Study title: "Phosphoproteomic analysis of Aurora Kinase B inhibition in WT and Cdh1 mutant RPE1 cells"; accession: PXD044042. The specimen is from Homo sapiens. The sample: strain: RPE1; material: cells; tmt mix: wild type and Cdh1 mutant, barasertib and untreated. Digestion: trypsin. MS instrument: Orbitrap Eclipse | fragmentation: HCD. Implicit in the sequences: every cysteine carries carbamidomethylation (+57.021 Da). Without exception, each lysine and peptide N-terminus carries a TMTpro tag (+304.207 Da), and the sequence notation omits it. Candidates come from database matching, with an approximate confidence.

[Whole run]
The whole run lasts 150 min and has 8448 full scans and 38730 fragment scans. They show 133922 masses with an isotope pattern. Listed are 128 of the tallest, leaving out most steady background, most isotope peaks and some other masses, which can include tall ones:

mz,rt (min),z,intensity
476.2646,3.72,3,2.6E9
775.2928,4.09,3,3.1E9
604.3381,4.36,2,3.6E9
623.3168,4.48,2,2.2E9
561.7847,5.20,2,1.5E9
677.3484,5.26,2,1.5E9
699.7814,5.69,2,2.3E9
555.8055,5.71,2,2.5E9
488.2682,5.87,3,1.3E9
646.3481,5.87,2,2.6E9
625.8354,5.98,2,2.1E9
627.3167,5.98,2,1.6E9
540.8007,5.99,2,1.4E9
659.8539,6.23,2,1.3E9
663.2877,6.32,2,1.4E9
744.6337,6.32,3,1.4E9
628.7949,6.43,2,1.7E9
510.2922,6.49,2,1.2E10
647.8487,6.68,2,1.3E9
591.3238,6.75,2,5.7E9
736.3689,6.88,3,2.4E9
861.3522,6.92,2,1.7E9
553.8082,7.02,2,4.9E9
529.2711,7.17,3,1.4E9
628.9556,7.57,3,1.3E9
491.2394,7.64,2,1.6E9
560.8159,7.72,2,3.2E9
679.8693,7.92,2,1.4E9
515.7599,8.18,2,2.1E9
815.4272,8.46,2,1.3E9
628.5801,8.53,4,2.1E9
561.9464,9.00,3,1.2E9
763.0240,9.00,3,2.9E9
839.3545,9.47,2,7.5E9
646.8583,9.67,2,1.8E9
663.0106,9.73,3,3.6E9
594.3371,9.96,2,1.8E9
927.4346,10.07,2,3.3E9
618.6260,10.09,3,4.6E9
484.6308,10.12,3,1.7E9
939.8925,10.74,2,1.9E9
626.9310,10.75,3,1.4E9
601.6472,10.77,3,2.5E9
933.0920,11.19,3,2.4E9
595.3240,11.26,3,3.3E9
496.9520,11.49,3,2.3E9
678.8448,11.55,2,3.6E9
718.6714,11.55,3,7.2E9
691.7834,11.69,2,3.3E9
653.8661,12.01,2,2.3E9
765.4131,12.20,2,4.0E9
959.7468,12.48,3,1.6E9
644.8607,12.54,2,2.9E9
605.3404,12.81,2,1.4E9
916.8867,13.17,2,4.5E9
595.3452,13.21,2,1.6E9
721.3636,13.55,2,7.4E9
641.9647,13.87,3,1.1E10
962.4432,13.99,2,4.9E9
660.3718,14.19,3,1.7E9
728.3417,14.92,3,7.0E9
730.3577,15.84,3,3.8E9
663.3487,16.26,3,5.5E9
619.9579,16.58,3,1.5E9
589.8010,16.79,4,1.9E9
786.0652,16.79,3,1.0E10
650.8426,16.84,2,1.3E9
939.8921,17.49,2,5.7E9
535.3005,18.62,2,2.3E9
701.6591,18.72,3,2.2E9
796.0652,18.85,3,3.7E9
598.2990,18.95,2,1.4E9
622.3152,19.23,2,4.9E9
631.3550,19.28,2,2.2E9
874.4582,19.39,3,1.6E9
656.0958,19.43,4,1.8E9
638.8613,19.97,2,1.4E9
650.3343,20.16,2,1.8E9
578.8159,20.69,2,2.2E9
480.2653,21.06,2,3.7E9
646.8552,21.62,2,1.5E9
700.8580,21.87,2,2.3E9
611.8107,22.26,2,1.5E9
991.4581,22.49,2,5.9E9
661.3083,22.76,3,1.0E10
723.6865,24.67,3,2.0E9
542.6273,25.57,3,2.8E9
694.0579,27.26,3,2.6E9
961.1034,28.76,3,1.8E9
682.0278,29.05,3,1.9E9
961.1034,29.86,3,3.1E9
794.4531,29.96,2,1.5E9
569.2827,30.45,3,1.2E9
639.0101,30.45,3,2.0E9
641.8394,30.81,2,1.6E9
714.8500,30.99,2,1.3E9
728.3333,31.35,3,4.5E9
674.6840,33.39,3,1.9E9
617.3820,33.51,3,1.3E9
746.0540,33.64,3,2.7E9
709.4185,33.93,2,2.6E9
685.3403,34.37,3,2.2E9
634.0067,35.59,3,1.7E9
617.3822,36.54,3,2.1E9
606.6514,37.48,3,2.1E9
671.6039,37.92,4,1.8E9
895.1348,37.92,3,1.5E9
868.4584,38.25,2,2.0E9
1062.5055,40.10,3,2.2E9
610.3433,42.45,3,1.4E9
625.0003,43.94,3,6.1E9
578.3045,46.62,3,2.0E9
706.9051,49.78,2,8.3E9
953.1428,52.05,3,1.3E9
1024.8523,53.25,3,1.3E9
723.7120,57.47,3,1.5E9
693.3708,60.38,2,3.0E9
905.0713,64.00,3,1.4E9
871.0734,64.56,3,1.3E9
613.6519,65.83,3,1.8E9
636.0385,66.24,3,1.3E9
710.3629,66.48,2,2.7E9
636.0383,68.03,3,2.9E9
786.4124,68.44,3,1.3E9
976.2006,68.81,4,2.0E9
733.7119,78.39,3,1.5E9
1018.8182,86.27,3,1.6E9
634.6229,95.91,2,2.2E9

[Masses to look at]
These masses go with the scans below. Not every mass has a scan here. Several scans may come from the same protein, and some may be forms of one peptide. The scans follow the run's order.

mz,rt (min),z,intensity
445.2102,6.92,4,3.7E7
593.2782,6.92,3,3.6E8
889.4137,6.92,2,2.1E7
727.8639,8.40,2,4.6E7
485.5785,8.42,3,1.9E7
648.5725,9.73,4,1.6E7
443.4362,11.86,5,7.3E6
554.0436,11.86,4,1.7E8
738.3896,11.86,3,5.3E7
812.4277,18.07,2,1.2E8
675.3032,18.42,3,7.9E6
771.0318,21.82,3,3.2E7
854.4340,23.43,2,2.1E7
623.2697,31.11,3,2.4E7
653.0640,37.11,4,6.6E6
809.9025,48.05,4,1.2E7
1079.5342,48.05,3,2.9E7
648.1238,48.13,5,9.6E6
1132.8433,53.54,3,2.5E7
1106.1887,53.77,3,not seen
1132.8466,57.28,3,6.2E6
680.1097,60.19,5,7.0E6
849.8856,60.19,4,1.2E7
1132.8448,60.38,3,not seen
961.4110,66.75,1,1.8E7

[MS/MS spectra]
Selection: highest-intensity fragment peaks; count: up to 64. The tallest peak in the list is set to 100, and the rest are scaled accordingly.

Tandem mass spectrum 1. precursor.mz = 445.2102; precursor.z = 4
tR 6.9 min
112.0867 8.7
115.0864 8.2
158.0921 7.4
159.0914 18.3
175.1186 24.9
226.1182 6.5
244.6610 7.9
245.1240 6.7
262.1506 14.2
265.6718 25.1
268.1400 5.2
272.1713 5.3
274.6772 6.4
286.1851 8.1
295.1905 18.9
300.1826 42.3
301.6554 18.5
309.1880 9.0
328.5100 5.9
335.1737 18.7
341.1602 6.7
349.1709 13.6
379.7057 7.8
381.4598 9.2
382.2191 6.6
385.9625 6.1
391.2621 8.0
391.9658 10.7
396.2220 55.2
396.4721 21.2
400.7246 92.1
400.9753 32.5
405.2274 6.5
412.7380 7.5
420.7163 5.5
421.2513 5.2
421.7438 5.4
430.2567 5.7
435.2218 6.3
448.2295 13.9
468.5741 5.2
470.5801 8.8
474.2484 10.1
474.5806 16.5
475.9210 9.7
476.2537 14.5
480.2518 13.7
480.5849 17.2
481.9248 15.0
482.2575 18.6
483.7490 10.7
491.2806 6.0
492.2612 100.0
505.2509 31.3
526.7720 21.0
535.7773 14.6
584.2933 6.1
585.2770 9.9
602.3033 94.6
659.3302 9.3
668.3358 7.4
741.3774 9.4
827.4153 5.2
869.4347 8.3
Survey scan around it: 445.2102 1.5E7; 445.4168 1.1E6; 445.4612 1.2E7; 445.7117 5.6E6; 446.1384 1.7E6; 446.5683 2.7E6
Fragment annotation: 175.1186 y1 +R; 262.1506 y2 +S; 448.2295 y3 +W; 505.2509 y4 +G; 602.3033 y5 +P; 301.6554 y5++; 379.7057 y6++ +R; 492.2612 y8++ +PQ; 328.5100 y8+++; 158.0921 y1-NH3; 245.1240 y2-NH3; 584.2933 y5-H2O; 585.2770 y5-NH3; 741.3774 y6-NH3; 869.4347 y7-NH3; 435.2218 y7-NH3++; 483.7490 y8-NH3++; 526.7720 y9-H3PO4++; 265.6718 b2-H3PO4++; 349.1709 b3-H3PO4++; 420.7163 parent-H3PO4++++; 226.1182 internal PQ; 341.1602 internal PGW; 382.2191 internal PQR; 112.0867 immonium R-NH3; 159.0914 immonium W
Proposed sequence: S(+79.97)RS(+79.97)PQRPGWSR [99%]
From: Serine/arginine repetitive matrix protein 2 (SRRM2, Q9UQ35)

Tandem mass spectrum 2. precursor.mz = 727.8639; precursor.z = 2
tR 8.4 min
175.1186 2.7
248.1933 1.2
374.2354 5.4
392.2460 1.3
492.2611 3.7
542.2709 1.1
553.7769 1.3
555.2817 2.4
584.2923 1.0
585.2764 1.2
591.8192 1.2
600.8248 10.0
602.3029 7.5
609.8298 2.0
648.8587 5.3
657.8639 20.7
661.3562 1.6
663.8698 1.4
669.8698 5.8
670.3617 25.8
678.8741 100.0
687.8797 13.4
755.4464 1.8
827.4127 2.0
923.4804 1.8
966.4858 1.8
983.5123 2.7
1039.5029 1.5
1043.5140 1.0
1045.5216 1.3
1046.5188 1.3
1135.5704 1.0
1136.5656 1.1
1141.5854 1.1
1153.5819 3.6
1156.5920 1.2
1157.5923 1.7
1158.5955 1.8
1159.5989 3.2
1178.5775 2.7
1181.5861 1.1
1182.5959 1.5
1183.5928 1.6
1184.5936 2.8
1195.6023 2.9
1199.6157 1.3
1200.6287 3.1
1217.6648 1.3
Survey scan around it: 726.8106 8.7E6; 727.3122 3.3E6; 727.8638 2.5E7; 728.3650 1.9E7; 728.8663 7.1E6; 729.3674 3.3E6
Against scan 1, this peptide measures about 323.10 Da lighter. Shared peaks include that scan's y1, y5 and y8++.
Fragment annotation: 175.1186 y1 +R; 602.3029 y5; 983.5123 y8 +PQR; 492.2611 y8++; 584.2923 y5-H2O; 585.2764 y5-NH3; 966.4858 y8-NH3; 755.4464 b4-H3PO4; 591.8192 b8-H3PO4++; 678.8741 parent-H3PO4++
Proposed sequence: S(+79.97)PQRPGWSR [90%]
From: Serine/arginine repetitive matrix protein 2 (SRRM2, Q9UQ35)

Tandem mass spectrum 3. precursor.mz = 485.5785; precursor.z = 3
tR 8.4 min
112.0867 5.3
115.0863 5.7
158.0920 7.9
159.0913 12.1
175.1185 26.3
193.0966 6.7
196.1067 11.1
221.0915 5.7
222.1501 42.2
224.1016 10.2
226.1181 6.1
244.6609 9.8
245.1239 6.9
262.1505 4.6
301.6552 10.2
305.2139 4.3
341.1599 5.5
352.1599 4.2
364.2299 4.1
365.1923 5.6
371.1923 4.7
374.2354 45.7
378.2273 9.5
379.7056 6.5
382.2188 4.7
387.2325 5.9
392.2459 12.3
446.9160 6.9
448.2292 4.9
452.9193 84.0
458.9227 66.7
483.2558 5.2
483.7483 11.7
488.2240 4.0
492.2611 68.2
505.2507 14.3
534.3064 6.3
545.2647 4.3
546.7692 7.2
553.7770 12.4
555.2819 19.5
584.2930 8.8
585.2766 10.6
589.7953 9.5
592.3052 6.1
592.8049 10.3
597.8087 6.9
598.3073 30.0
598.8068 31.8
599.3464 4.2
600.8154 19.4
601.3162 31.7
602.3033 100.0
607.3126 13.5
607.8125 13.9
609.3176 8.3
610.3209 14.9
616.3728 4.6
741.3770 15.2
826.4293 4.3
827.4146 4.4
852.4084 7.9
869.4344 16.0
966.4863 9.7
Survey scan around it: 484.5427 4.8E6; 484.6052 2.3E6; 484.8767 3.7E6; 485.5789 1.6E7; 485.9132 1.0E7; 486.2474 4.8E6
The same neutral mass as scan 2, in a different charge state and at about the same time. The peaks in common include scan 2's y1, y5 and y8++.
Fragment annotation: 175.1185 y1 +R; 262.1505 y2 +S; 448.2292 y3 +W; 505.2507 y4 +G; 602.3033 y5 +P; 301.6552 y5++; 379.7056 y6++ +R; 492.2611 y8++ +PQ; 158.0920 y1-NH3; 245.1239 y2-NH3; 488.2240 y4-NH3; 584.2930 y5-H2O; 585.2766 y5-NH3; 741.3770 y6-NH3; 371.1923 y6-NH3++; 869.4344 y7-NH3; 966.4863 y8-NH3; 483.2558 y8-H2O++; 483.7483 y8-NH3++; 599.3464 b3-H3PO4; 378.2273 b4-H3PO4++; 452.9193 parent-H3PO4+++; 226.1181 internal PQ; 341.1599 internal PGW; 382.2188 internal PQR; 112.0867 immonium R-NH3; 159.0913 immonium W; 305.2139 intact tag
Proposed sequence: S(+79.97)PQRPGWSR [99%]
From: Serine/arginine repetitive matrix protein 2 (SRRM2, Q9UQ35)

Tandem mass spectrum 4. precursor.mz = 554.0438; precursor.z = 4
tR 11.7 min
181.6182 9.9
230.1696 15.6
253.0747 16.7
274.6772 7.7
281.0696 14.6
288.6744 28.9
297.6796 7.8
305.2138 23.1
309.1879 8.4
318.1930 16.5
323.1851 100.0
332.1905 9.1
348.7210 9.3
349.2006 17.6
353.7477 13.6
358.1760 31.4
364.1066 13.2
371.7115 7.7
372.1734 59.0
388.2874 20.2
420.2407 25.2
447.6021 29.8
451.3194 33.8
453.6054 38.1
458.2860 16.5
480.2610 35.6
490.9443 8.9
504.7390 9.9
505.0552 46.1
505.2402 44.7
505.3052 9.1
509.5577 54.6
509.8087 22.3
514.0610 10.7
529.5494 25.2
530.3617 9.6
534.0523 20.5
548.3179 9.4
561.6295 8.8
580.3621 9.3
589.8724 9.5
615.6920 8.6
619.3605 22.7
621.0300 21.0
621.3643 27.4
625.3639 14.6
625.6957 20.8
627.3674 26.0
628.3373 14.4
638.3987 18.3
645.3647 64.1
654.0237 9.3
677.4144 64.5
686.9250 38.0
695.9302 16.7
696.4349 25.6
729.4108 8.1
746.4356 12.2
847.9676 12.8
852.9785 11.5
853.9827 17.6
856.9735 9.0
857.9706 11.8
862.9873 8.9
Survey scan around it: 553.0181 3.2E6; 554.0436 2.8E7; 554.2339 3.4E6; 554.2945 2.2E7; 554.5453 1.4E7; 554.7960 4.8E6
Fragment annotation: 451.3194 y1 +K; 580.3621 y2 +E; 677.4144 y3 +P; 490.9443 y7+++; 420.2407 b1 +D; 288.6744 b2++ +R; 372.1734 b3++ +S(+79.97); 746.4356 y4-H3PO4; 589.8724 y5-H3PO4++; 638.3987 y6-H3PO4++; 686.9250 y7-H3PO4++; 645.3647 b3-H3PO4; 323.1851 b3-H3PO4++; 371.7115 b4-H3PO4++; 529.5494 parent-H3PO4++++; 305.2138 intact tag
Proposed sequence: DRS(+79.97)PPKS(+79.97)PEK [99%]
From: Serine/arginine repetitive matrix protein 2 (SRRM2, Q9UQ35)

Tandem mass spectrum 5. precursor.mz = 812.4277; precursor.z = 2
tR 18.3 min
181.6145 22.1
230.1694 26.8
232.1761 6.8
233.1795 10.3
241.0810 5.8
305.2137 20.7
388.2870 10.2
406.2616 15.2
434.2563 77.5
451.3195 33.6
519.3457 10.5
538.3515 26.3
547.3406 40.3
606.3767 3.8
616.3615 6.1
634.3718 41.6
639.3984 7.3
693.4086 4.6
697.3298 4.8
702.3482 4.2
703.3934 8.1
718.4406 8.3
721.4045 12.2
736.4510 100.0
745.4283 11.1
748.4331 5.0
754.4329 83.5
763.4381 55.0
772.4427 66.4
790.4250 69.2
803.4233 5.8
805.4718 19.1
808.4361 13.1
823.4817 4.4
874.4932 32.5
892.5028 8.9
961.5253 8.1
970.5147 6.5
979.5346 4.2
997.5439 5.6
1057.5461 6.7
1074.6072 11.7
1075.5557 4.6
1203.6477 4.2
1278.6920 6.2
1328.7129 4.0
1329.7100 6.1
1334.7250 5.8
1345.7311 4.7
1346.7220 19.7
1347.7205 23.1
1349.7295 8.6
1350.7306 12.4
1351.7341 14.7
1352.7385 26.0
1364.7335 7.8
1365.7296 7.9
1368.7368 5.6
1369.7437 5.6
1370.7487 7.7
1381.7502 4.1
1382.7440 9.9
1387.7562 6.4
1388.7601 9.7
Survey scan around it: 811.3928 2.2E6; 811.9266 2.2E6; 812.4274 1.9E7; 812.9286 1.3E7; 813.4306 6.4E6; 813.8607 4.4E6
Fragment annotation: 451.3195 y1 +K; 538.3515 y2 +S; 639.3984 y3 +T; 736.4510 y4 +P; 434.2563 b1 +E; 547.3406 b2 +I; 634.3718 b3 +S; 721.4045 b4 +S; 718.4406 y4-H2O; 805.4718 y5-H3PO4; 892.5028 y6-H3PO4; 979.5346 y7-H3PO4; 616.3615 b3-H2O; 703.3934 b4-H2O; 790.4250 b5-H3PO4; 1075.5557 b8-H3PO4; 406.2616 a1; 519.3457 a2; 606.3767 a3; 693.4086 a4; 763.4381 parent-H3PO4++; 803.4233 parent-H2O++; 305.2137 intact tag
Proposed sequence: EISSS(+79.97)PTSK [95%]
From: Serine/arginine repetitive matrix protein 2 (SRRM2, Q9UQ35)

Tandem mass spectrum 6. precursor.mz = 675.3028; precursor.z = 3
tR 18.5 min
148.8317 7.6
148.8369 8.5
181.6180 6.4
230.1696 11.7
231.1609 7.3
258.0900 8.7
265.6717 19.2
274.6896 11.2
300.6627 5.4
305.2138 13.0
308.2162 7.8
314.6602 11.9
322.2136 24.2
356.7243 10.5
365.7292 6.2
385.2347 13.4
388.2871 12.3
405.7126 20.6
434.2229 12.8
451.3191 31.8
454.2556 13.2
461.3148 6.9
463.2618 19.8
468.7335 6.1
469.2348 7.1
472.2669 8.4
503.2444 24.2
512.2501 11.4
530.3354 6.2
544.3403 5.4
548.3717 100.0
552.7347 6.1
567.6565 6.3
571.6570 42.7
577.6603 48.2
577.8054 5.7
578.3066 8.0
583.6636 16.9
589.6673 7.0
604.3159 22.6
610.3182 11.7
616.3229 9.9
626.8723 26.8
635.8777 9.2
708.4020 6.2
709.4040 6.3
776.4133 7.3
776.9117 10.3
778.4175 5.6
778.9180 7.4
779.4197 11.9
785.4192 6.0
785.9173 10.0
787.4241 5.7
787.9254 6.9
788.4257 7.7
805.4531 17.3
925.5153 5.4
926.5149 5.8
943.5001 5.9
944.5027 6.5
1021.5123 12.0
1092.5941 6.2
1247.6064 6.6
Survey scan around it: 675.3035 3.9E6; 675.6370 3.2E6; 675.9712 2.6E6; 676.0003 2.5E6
Fragment annotation: 451.3191 y1 +K; 548.3717 y2 +P; 274.6896 y2++; 708.4020 y3 +C; 805.4531 y4 +P; 461.3148 b1 +R; 231.1609 b1++; 314.6602 b2++ +S(+79.97); 788.4257 y4-NH3; 530.3354 b2-H3PO4; 265.6717 b2-H3PO4++; 322.2136 b3-H3PO4++; 405.7126 b4-H3PO4++; 434.2229 b5-H3PO4++; 305.2138 intact tag
Proposed sequence: RS(+79.97)LS(+79.97)GSS(+79.97)PCPK [75%] / RS(+79.97)LS(+79.97)GS(+79.97)SPCPK [20%]
From: Serine/arginine repetitive matrix protein 2 (SRRM2, Q9UQ35)

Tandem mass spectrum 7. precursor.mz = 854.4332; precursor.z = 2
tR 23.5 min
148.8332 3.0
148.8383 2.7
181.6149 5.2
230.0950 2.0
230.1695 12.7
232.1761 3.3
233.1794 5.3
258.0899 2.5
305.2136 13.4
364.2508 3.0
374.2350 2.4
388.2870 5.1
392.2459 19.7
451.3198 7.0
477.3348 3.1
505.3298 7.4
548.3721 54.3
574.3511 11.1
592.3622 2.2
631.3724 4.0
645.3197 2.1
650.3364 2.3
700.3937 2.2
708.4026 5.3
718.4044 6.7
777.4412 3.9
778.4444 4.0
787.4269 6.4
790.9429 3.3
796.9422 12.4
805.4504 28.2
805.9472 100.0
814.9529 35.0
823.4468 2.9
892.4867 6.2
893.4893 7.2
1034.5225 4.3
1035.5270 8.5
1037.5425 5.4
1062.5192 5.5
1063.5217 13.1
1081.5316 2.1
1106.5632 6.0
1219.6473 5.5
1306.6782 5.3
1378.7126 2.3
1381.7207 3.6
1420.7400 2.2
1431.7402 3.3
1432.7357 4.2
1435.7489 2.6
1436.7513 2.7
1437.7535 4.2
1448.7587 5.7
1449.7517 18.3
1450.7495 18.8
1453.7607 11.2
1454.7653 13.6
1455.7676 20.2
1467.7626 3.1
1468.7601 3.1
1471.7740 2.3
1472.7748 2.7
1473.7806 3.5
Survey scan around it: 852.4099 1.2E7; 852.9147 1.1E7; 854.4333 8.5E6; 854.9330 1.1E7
Fragment annotation: 451.3198 y1 +K; 548.3721 y2 +P; 708.4026 y3 +C; 805.4504 y4 +P; 892.4867 y5 +S; 392.2459 b1 +S; 505.3298 b2 +L; 592.3622 b3 +S; 574.3511 b3-H2O; 631.3724 b4-H2O; 718.4044 b5-H3PO4; 1062.5192 b8-H3PO4; 364.2508 a1; 477.3348 a2; 305.2136 intact tag
Proposed sequence: SLSGS(+79.97)SPCPK [80%] / SLS(+79.97)GSSPCPK [15%]
From: Serine/arginine repetitive matrix protein 2 (SRRM2, Q9UQ35)

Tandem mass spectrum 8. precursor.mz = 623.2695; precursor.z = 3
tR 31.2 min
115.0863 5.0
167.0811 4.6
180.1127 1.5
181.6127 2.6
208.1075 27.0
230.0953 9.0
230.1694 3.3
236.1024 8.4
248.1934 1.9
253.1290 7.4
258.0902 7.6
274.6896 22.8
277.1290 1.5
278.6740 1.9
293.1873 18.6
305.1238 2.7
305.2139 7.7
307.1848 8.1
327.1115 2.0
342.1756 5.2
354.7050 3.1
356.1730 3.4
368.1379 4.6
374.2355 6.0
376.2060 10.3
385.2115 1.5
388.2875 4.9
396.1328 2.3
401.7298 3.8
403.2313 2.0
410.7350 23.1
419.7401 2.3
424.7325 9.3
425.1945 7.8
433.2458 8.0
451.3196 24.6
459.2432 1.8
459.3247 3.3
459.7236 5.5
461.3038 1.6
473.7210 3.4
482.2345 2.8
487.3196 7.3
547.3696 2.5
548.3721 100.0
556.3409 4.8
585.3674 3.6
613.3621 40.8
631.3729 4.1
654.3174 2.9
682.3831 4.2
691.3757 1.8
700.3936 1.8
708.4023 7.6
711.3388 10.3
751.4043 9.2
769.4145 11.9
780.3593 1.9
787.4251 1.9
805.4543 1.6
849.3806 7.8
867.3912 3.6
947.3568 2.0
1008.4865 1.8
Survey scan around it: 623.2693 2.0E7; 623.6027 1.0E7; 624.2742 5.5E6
Fragment annotation: 451.3196 y1 +K; 548.3721 y2 +P; 274.6896 y2++; 708.4023 y3 +C; 354.7050 y3++; 805.4543 y4 +P; 403.2313 y4++; 691.3757 y3-NH3; 487.3196 b2-H3PO4; 654.3174 b3-H3PO4; 711.3388 b4-H3PO4; 305.2139 intact tag
Proposed sequence: S(+79.97)LS(+79.97)GSS(+79.97)PCPK [65%] / S(+79.97)LSGS(+79.97)S(+79.97)PCPK [20%] / S(+79.97)LS(+79.97)GS(+79.97)SPCPK [15%]
From: Serine/arginine repetitive matrix protein 2 (SRRM2, Q9UQ35)

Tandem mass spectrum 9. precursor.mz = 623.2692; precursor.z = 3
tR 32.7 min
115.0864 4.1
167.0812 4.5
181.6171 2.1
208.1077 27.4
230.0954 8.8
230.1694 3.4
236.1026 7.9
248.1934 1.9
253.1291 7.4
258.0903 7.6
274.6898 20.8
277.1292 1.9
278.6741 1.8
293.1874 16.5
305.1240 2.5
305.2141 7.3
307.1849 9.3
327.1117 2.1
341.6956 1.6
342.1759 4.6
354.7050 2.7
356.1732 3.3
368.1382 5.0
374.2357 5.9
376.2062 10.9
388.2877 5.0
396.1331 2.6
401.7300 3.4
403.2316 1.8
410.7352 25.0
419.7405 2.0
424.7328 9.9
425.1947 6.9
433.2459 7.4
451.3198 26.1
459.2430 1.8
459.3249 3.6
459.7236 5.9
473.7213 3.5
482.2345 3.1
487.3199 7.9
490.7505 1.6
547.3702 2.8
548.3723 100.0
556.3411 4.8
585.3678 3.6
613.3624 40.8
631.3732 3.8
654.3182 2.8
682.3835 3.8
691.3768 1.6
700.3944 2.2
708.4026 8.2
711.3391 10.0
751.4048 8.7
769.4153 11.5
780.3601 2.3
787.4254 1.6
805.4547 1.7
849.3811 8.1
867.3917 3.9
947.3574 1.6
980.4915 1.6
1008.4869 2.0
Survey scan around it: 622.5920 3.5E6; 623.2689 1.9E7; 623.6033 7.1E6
Fragment annotation: 451.3198 y1 +K; 548.3723 y2 +P; 274.6898 y2++; 708.4026 y3 +C; 354.7050 y3++; 805.4547 y4 +P; 403.2316 y4++; 691.3768 y3-NH3; 487.3199 b2-H3PO4; 654.3182 b3-H3PO4; 711.3391 b4-H3PO4; 305.2141 intact tag
Proposed sequence: S(+79.97)LS(+79.97)GSS(+79.97)PCPK [65%] / S(+79.97)LS(+79.97)GS(+79.97)SPCPK [15%] / S(+79.97)LSGS(+79.97)S(+79.97)PCPK [15%]
From: Serine/arginine repetitive matrix protein 2 (SRRM2, Q9UQ35)

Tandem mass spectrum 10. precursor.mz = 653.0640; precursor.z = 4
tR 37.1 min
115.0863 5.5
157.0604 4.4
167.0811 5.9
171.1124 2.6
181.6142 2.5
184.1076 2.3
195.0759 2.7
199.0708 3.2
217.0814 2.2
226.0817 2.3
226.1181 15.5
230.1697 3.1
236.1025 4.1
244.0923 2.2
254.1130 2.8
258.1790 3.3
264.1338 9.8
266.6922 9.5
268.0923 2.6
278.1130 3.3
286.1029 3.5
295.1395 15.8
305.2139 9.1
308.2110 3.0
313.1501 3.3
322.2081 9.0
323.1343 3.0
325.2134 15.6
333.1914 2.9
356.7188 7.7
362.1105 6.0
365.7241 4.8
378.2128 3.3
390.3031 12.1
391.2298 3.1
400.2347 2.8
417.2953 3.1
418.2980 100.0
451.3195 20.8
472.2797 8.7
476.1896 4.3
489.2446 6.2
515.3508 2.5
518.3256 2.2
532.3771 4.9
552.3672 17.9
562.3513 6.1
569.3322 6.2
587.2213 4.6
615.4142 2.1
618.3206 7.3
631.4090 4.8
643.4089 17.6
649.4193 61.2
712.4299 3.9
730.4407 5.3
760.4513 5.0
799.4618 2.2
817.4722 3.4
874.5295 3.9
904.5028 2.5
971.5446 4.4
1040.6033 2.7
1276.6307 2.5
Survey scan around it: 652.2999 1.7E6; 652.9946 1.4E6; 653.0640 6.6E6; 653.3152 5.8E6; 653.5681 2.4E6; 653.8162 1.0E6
Fragment annotation: 451.3195 y1 +K; 552.3672 y2 +T; 649.4193 y3 +P; 325.2134 y3++; 874.5295 y5 +PQ; 618.3206 y8++ +PPS(+79.97); 418.2980 b1 +L; 515.3508 b2 +P; 643.4089 b3 +Q; 730.4407 b4 +S; 817.4722 b5 +S; 904.5028 b6 +S; 631.4090 y3-H2O; 760.4513 y4-NH3; 472.2797 y6-H3PO4++; 1040.6033 y7-H3PO4; 569.3322 y8-H3PO4++; 712.4299 b4-H2O; 799.4618 b5-H2O; 1276.6307 b10-H3PO4; 390.3031 a1; 615.4142 a3; 199.0708 internal SE-H2O; 217.0814 internal SE; 226.1181 internal PQ; 295.1395 internal PQS-H2O; 313.1501 internal PQS; 362.1105 internal S(+79.97)PP; 587.2213 internal PPS(+79.97)PQ; 305.2139 intact tag
Proposed sequence: LPQSSSSESS(+79.97)PPS(+79.97)PQPTK [60%] / LPQSSSS(+79.97)ESSPPS(+79.97)PQPTK [20%] / LPQSSSSES(+79.97)SPPS(+79.97)PQPTK [15%]
From: Serine/arginine repetitive matrix protein 2 (SRRM2, Q9UQ35)

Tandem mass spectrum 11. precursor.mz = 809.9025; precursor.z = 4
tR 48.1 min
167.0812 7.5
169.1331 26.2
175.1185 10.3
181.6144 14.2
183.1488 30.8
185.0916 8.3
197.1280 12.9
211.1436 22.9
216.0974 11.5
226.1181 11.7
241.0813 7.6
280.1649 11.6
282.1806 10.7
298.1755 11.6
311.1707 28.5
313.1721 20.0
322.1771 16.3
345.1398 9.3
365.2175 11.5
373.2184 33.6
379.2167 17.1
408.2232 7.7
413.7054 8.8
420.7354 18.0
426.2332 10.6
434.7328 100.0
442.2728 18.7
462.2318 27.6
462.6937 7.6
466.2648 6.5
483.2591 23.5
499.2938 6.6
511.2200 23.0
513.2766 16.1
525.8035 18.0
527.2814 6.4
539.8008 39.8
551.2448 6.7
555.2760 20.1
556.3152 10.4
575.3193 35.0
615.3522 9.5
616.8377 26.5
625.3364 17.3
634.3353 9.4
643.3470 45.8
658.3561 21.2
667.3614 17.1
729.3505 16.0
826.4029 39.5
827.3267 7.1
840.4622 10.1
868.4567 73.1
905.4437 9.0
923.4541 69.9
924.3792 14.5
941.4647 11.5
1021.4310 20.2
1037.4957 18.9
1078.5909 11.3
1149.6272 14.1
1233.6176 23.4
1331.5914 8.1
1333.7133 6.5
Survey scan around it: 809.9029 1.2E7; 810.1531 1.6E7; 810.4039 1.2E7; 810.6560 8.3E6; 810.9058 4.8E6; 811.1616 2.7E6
Fragment annotation: 175.1185 y1 +R; 373.2184 y3 +PT; 827.3267 y7; 924.3792 y8 +P; 462.6937 y8++; 1021.4310 y9 +P; 511.2200 y9++; 1331.5914 y12 +PVN; 442.2728 b1 +H; 499.2938 b2 +G; 556.3152 b3 +G; 643.3470 b4 +S; 322.1771 b4++; 868.4567 b6 +PQ; 434.7328 b6++; 483.2591 b7++ +P; 1078.5909 b8 +L; 539.8008 b8++; 1149.6272 b9 +A; 575.3193 b9++; 513.2766 y5-H3PO4; 729.3505 y7-H3PO4; 826.4029 y8-H3PO4; 413.7054 y8-H3PO4++; 923.4541 y9-H3PO4; 462.2318 y9-H3PO4++; 1037.4957 y10-H3PO4; 1233.6176 y12-H3PO4; 625.3364 b4-H2O; 313.1721 b4-H2O++; 616.8377 b10-H2O++; 1333.7133 b11-H2O; 667.3614 b11-H2O++; 615.3522 a4; 840.4622 a6; 167.0812 internal SP-H2O; 169.1331 internal PV-CO; 183.1488 internal PL-CO; 185.0916 internal SP; 197.1280 internal PV; 211.1436 internal PL; 216.0974 internal SQ; 226.1181 internal PQ; 280.1649 internal PLS-H2O; 282.1806 internal PLA; 298.1755 internal PLS; 311.1707 internal PVN; 345.1398 internal SQE; 408.2232 internal PVNP; 426.2332 internal PLSQ; 555.2760 internal PLSQE
Proposed sequence: HGGSPQPLATTPLSQEPVNPPSEAS(+79.97)PTR [98%]
From: Serine/arginine repetitive matrix protein 2 (SRRM2, Q9UQ35)

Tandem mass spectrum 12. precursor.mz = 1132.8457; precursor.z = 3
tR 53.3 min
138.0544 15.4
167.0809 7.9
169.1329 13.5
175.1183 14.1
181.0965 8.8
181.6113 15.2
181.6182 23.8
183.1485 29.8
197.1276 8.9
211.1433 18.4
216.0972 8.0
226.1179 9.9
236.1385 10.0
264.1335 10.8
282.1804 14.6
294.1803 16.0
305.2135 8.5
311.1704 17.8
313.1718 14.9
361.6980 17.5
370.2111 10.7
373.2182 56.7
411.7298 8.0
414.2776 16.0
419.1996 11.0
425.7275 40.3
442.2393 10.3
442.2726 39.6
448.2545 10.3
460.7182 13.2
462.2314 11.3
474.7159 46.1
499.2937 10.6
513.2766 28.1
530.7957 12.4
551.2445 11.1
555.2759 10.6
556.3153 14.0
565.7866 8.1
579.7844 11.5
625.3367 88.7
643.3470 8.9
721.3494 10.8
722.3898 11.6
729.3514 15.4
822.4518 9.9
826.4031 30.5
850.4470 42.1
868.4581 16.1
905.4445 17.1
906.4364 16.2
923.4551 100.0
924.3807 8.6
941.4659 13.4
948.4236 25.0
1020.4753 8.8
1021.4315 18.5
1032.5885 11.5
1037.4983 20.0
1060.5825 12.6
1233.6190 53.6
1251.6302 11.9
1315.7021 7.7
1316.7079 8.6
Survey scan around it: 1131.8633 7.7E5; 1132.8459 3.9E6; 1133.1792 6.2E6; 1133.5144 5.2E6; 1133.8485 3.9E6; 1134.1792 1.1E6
Compared with scan 11, the neutral mass is about 159.93 Da heavier. Recurring here: scan 11's b1, b2, b3, y1, y3, y8 and y9.
Fragment annotation: 175.1183 y1 +R; 373.2182 y3 +PT; 924.3807 y8; 1021.4315 y9 +P; 442.2726 b1 +H; 499.2937 b2 +G; 556.3153 b3 +G; 948.4236 b6 +S(+79.97)PQ; 474.7159 b6++; 579.7844 b8++ +PL; 442.2393 y4-H3PO4; 513.2766 y5-H3PO4; 729.3514 y7-H3PO4; 826.4031 y8-H3PO4; 923.4551 y9-H3PO4; 462.2314 y9-H3PO4++; 1037.4983 y10-H3PO4; 1233.6190 y12-H3PO4; 625.3367 b4-H3PO4; 313.1718 b4-H3PO4++; 722.3898 b5-H3PO4; 361.6980 b5-H3PO4++; 850.4470 b6-H3PO4; 425.7275 b6-H3PO4++; 1060.5825 b8-H3PO4; 530.7957 b8-H3PO4++; 414.2776 a1; 169.1329 internal PV-CO; 183.1485 internal PL-CO; 197.1276 internal PV; 211.1433 internal PL; 216.0972 internal SQ; 226.1179 internal PQ; 282.1804 internal PLA; 311.1704 internal PVN; 555.2759 internal PLSQE; 305.2135 intact tag
Proposed sequence: HGGS(+79.97)PQPLATT(+79.97)PLSQEPVNPPSEAS(+79.97)PTR [60%] / HGGS(+79.97)PQPLATTPLS(+79.97)QEPVNPPSEAS(+79.97)PTR [20%] / HGGS(+79.97)PQPLAT(+79.97)TPLSQEPVNPPSEAS(+79.97)PTR [15%]
From: Serine/arginine repetitive matrix protein 2 (SRRM2, Q9UQ35)

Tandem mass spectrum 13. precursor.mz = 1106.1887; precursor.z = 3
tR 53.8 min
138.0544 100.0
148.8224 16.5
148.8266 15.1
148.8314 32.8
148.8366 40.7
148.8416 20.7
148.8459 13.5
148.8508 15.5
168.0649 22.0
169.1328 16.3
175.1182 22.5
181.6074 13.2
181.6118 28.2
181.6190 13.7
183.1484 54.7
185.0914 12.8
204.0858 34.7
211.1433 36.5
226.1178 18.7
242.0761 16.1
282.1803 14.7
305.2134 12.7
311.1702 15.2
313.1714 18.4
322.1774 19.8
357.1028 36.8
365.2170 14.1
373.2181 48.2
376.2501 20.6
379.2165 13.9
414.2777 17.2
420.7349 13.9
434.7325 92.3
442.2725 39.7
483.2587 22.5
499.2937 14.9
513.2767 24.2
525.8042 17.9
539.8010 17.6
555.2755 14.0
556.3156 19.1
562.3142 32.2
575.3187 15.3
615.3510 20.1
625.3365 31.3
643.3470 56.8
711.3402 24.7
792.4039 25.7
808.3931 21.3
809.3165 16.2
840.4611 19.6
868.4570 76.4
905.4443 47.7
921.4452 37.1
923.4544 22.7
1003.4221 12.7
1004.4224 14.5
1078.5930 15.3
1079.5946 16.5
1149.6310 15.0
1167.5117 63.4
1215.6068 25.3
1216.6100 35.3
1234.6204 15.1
Fragment annotation: 175.1182 y1 +R; 373.2181 y3 +PT; 442.2725 b1 +H; 499.2937 b2 +G; 556.3156 b3 +G; 643.3470 b4 +S; 322.1774 b4++; 868.4570 b6 +PQ; 434.7325 b6++; 483.2587 b7++ +P; 1078.5930 b8 +L; 539.8010 b8++; 1149.6310 b9 +A; 575.3187 b9++; 513.2767 y5-H3PO4; 809.3165 y7-H2O; 923.4544 y9-H3PO4; 1003.4221 y9-H2O; 1167.5117 y21-H2O++; 625.3365 b4-H2O; 313.1714 b4-H2O++; 414.2777 a1; 615.3510 a4; 840.4611 a6; 183.1484 internal PL-CO; 185.0914 internal SP; 211.1433 internal PL; 226.1178 internal PQ; 282.1803 internal PLA; 311.1702 internal PVN; 555.2755 internal PLSQE; 305.2134 intact tag; 1004.4224 y9-H2O M+1; 1079.5946 b8 M+1
Proposed sequence: HGGSPQPLATT(+79.97)PLSQEPVNPPSEAS(+79.97)PTR [40%] / HGGSPQPLATTPLSQEPVNPPS(+79.97)EAS(+79.97)PTR [30%] / HGGSPQPLATTPLS(+79.97)QEPVNPPSEAS(+79.97)PTR [10%] / HGGSPQPLAT(+79.97)TPLSQEPVNPPSEAS(+79.97)PTR [5%]
From: Serine/arginine repetitive matrix protein 2 (SRRM2, Q9UQ35)

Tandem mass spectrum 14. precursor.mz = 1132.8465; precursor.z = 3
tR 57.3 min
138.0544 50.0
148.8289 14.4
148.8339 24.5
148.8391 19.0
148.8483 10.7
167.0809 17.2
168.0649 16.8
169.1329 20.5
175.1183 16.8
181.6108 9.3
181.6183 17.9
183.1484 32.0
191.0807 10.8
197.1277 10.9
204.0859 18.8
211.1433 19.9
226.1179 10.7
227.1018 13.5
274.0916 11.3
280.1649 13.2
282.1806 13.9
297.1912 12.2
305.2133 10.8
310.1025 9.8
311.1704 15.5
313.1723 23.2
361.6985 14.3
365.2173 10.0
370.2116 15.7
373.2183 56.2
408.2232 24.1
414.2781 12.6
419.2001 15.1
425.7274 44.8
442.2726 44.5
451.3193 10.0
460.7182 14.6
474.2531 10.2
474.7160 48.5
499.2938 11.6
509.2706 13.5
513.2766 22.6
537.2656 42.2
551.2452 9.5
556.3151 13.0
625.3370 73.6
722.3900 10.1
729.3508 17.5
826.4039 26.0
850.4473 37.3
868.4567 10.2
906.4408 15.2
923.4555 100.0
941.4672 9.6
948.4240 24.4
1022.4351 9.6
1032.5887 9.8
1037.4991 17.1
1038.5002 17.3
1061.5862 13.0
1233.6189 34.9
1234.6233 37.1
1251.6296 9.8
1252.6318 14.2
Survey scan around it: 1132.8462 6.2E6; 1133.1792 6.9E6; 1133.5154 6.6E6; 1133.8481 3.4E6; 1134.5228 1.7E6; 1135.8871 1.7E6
Fragment annotation: no assignments
Proposed sequence: no reliable match

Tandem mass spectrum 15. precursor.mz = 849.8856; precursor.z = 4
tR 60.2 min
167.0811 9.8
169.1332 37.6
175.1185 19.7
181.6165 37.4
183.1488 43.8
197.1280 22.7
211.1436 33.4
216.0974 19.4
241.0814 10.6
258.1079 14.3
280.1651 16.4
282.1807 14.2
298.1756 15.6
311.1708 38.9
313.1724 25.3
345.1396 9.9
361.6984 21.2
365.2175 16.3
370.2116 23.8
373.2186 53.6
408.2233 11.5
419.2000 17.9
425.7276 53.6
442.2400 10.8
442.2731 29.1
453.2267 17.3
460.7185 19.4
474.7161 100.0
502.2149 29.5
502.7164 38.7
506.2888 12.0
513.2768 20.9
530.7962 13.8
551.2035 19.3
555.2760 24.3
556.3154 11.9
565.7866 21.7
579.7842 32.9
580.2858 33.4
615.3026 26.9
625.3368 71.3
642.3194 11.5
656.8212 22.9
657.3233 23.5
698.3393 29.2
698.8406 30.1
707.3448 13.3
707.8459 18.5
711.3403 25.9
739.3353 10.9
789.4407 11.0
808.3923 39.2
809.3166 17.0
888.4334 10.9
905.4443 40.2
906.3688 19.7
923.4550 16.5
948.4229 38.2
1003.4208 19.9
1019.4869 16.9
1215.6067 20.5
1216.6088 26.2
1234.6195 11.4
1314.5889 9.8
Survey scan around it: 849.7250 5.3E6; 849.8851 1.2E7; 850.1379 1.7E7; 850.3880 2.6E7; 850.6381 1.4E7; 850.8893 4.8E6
Compared with scan 11, this peptide measures about 159.93 Da heavier. Recurring here: that scan's b1, b3, y1 and y3.
Fragment annotation: 175.1185 y1 +R; 373.2186 y3 +PT; 551.2035 y9++; 442.2731 b1 +H; 556.3154 b3 +GG; 948.4229 b6 +S(+79.97)PQ; 474.7161 b6++; 579.7842 b8++ +PL; 615.3026 b9++ +A; 442.2400 y4-H3PO4; 513.2768 y5-H3PO4; 642.3194 y6-H3PO4; 809.3166 y7-H3PO4; 906.3688 y8-H3PO4; 1003.4208 y9-H3PO4; 502.2149 y9-H3PO4++; 625.3368 b4-H3PO4; 313.1724 b4-H3PO4++; 361.6984 b5-H3PO4++; 425.7276 b6-H3PO4++; 530.7962 b8-H3PO4++; 656.8212 b10-H2O++; 707.3448 b11-H2O++; 169.1332 internal PV-CO; 183.1488 internal PL-CO; 197.1280 internal PV; 211.1436 internal PL; 216.0974 internal SQ; 258.1079 internal QE; 280.1651 internal PLS-H2O; 282.1807 internal PLA; 298.1756 internal PLS; 311.1708 internal PVN; 345.1396 internal SQE; 408.2233 internal PVNP; 555.2760 internal PLSQE; 580.2858 b8++ M+1; 657.3233 b10-H2O++ M+1; 707.8459 b11-H2O++ M+1
Proposed sequence: HGGS(+79.97)PQPLATTPLSQEPVNPPS(+79.97)EAS(+79.97)PTR [95%]
From: Serine/arginine repetitive matrix protein 2 (SRRM2, Q9UQ35)

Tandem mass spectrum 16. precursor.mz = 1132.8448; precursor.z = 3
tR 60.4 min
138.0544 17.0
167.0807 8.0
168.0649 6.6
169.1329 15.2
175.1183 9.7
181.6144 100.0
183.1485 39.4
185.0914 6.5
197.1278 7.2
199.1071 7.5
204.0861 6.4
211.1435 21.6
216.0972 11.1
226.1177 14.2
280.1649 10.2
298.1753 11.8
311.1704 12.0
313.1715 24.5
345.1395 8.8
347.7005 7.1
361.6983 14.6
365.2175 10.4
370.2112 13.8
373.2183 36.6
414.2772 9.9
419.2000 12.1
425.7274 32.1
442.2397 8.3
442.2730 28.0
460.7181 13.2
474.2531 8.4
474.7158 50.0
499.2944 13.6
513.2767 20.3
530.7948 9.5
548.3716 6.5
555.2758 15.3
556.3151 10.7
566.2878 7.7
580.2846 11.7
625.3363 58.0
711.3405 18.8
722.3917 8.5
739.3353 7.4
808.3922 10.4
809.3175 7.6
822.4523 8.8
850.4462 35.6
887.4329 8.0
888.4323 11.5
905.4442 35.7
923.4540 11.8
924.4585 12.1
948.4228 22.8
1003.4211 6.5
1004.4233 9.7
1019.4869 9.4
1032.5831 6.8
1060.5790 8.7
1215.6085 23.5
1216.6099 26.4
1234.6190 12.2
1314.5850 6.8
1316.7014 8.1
Fragment annotation: 175.1183 y1 +R; 373.2183 y3 +PT; 442.2730 b1 +H; 499.2944 b2 +G; 556.3151 b3 +G; 948.4228 b6 +S(+79.97)PQ; 474.7158 b6++; 442.2397 y4-H3PO4; 513.2767 y5-H3PO4; 809.3175 y7-H2O; 923.4540 y9-H3PO4; 1003.4211 y9-H2O; 625.3363 b4-H3PO4; 313.1715 b4-H3PO4++; 722.3917 b5-H3PO4; 361.6983 b5-H3PO4++; 850.4462 b6-H3PO4; 425.7274 b6-H3PO4++; 474.2531 b7-H3PO4++; 1060.5790 b8-H3PO4; 530.7948 b8-H3PO4++; 414.2772 a1; 167.0807 internal PS-H2O; 169.1329 internal PV-CO; 183.1485 internal PL-CO; 185.0914 internal PS; 197.1278 internal PV; 199.1071 internal PT; 211.1435 internal PL; 216.0972 internal SQ; 226.1177 internal PQ; 280.1649 internal PLS-H2O; 298.1753 internal PLS; 311.1704 internal PVN; 345.1395 internal SQE; 555.2758 internal PLSQE; 924.4585 y9-H3PO4 M+1
Proposed sequence: HGGS(+79.97)PQPLATT(+79.97)PLSQEPVNPPSEAS(+79.97)PTR [50%] / HGGS(+79.97)PQPLATTPLS(+79.97)QEPVNPPSEAS(+79.97)PTR [15%] / HGGS(+79.97)PQPLAT(+79.97)TPLSQEPVNPPSEAS(+79.97)PTR [15%] / HGGS(+79.97)PQPLATTPLSQEPVNPPS(+79.97)EAS(+79.97)PTR [10%]
From: Serine/arginine repetitive matrix protein 2 (SRRM2, Q9UQ35)

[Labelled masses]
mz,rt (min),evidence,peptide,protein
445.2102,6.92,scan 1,S(+79.97)RS(+79.97)PQRPGWSR,SRRM2
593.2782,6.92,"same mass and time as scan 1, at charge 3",S(+79.97)RS(+79.97)PQRPGWSR,SRRM2
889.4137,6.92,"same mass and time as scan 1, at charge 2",S(+79.97)RS(+79.97)PQRPGWSR,SRRM2
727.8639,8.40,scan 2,S(+79.97)PQRPGWSR,SRRM2
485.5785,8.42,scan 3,S(+79.97)PQRPGWSR,SRRM2
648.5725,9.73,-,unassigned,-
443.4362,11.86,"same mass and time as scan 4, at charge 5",DRS(+79.97)PPKS(+79.97)PEK,SRRM2
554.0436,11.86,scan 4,DRS(+79.97)PPKS(+79.97)PEK,SRRM2
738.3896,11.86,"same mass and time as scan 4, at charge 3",DRS(+79.97)PPKS(+79.97)PEK,SRRM2
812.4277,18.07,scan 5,EISSS(+79.97)PTSK,SRRM2
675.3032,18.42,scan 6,RS(+79.97)LS(+79.97)GSS(+79.97)PCPK (site uncertain),SRRM2
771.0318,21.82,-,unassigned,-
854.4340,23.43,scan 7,SLSGS(+79.97)SPCPK (site uncertain),SRRM2
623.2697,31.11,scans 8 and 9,S(+79.97)LS(+79.97)GSS(+79.97)PCPK (site uncertain),SRRM2
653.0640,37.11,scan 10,LPQSSSSESS(+79.97)PPS(+79.97)PQPTK (site uncertain),SRRM2
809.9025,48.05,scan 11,HGGSPQPLATTPLSQEPVNPPSEAS(+79.97)PTR,SRRM2
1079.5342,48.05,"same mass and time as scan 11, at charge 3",HGGSPQPLATTPLSQEPVNPPSEAS(+79.97)PTR,SRRM2
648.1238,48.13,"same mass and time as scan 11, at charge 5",HGGSPQPLATTPLSQEPVNPPSEAS(+79.97)PTR,SRRM2
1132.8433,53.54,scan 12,HGGS(+79.97)PQPLATT(+79.97)PLSQEPVNPPSEAS(+79.97)PTR (site uncertain),SRRM2
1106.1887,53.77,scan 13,HGGSPQPLATT(+79.97)PLSQEPVNPPSEAS(+79.97)PTR (site uncertain),SRRM2
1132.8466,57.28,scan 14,unassigned,-
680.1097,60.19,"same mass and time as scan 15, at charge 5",HGGS(+79.97)PQPLATTPLSQEPVNPPS(+79.97)EAS(+79.97)PTR,SRRM2
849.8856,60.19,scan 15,HGGS(+79.97)PQPLATTPLSQEPVNPPS(+79.97)EAS(+79.97)PTR,SRRM2
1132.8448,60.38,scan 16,HGGS(+79.97)PQPLATT(+79.97)PLSQEPVNPPSEAS(+79.97)PTR (site uncertain),SRRM2
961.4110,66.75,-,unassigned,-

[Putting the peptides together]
- Scans 1, 2, 3, 4, 5, 6, 7, 8, 9, 10, 11, 12, 13, 15 and 16: 8 peptides of Serine/arginine repetitive matrix protein 2 (SRRM2, Q9UQ35). These scans cover residues 374-429, 452-460, 534-544 and 777-787 of its 2752 residues.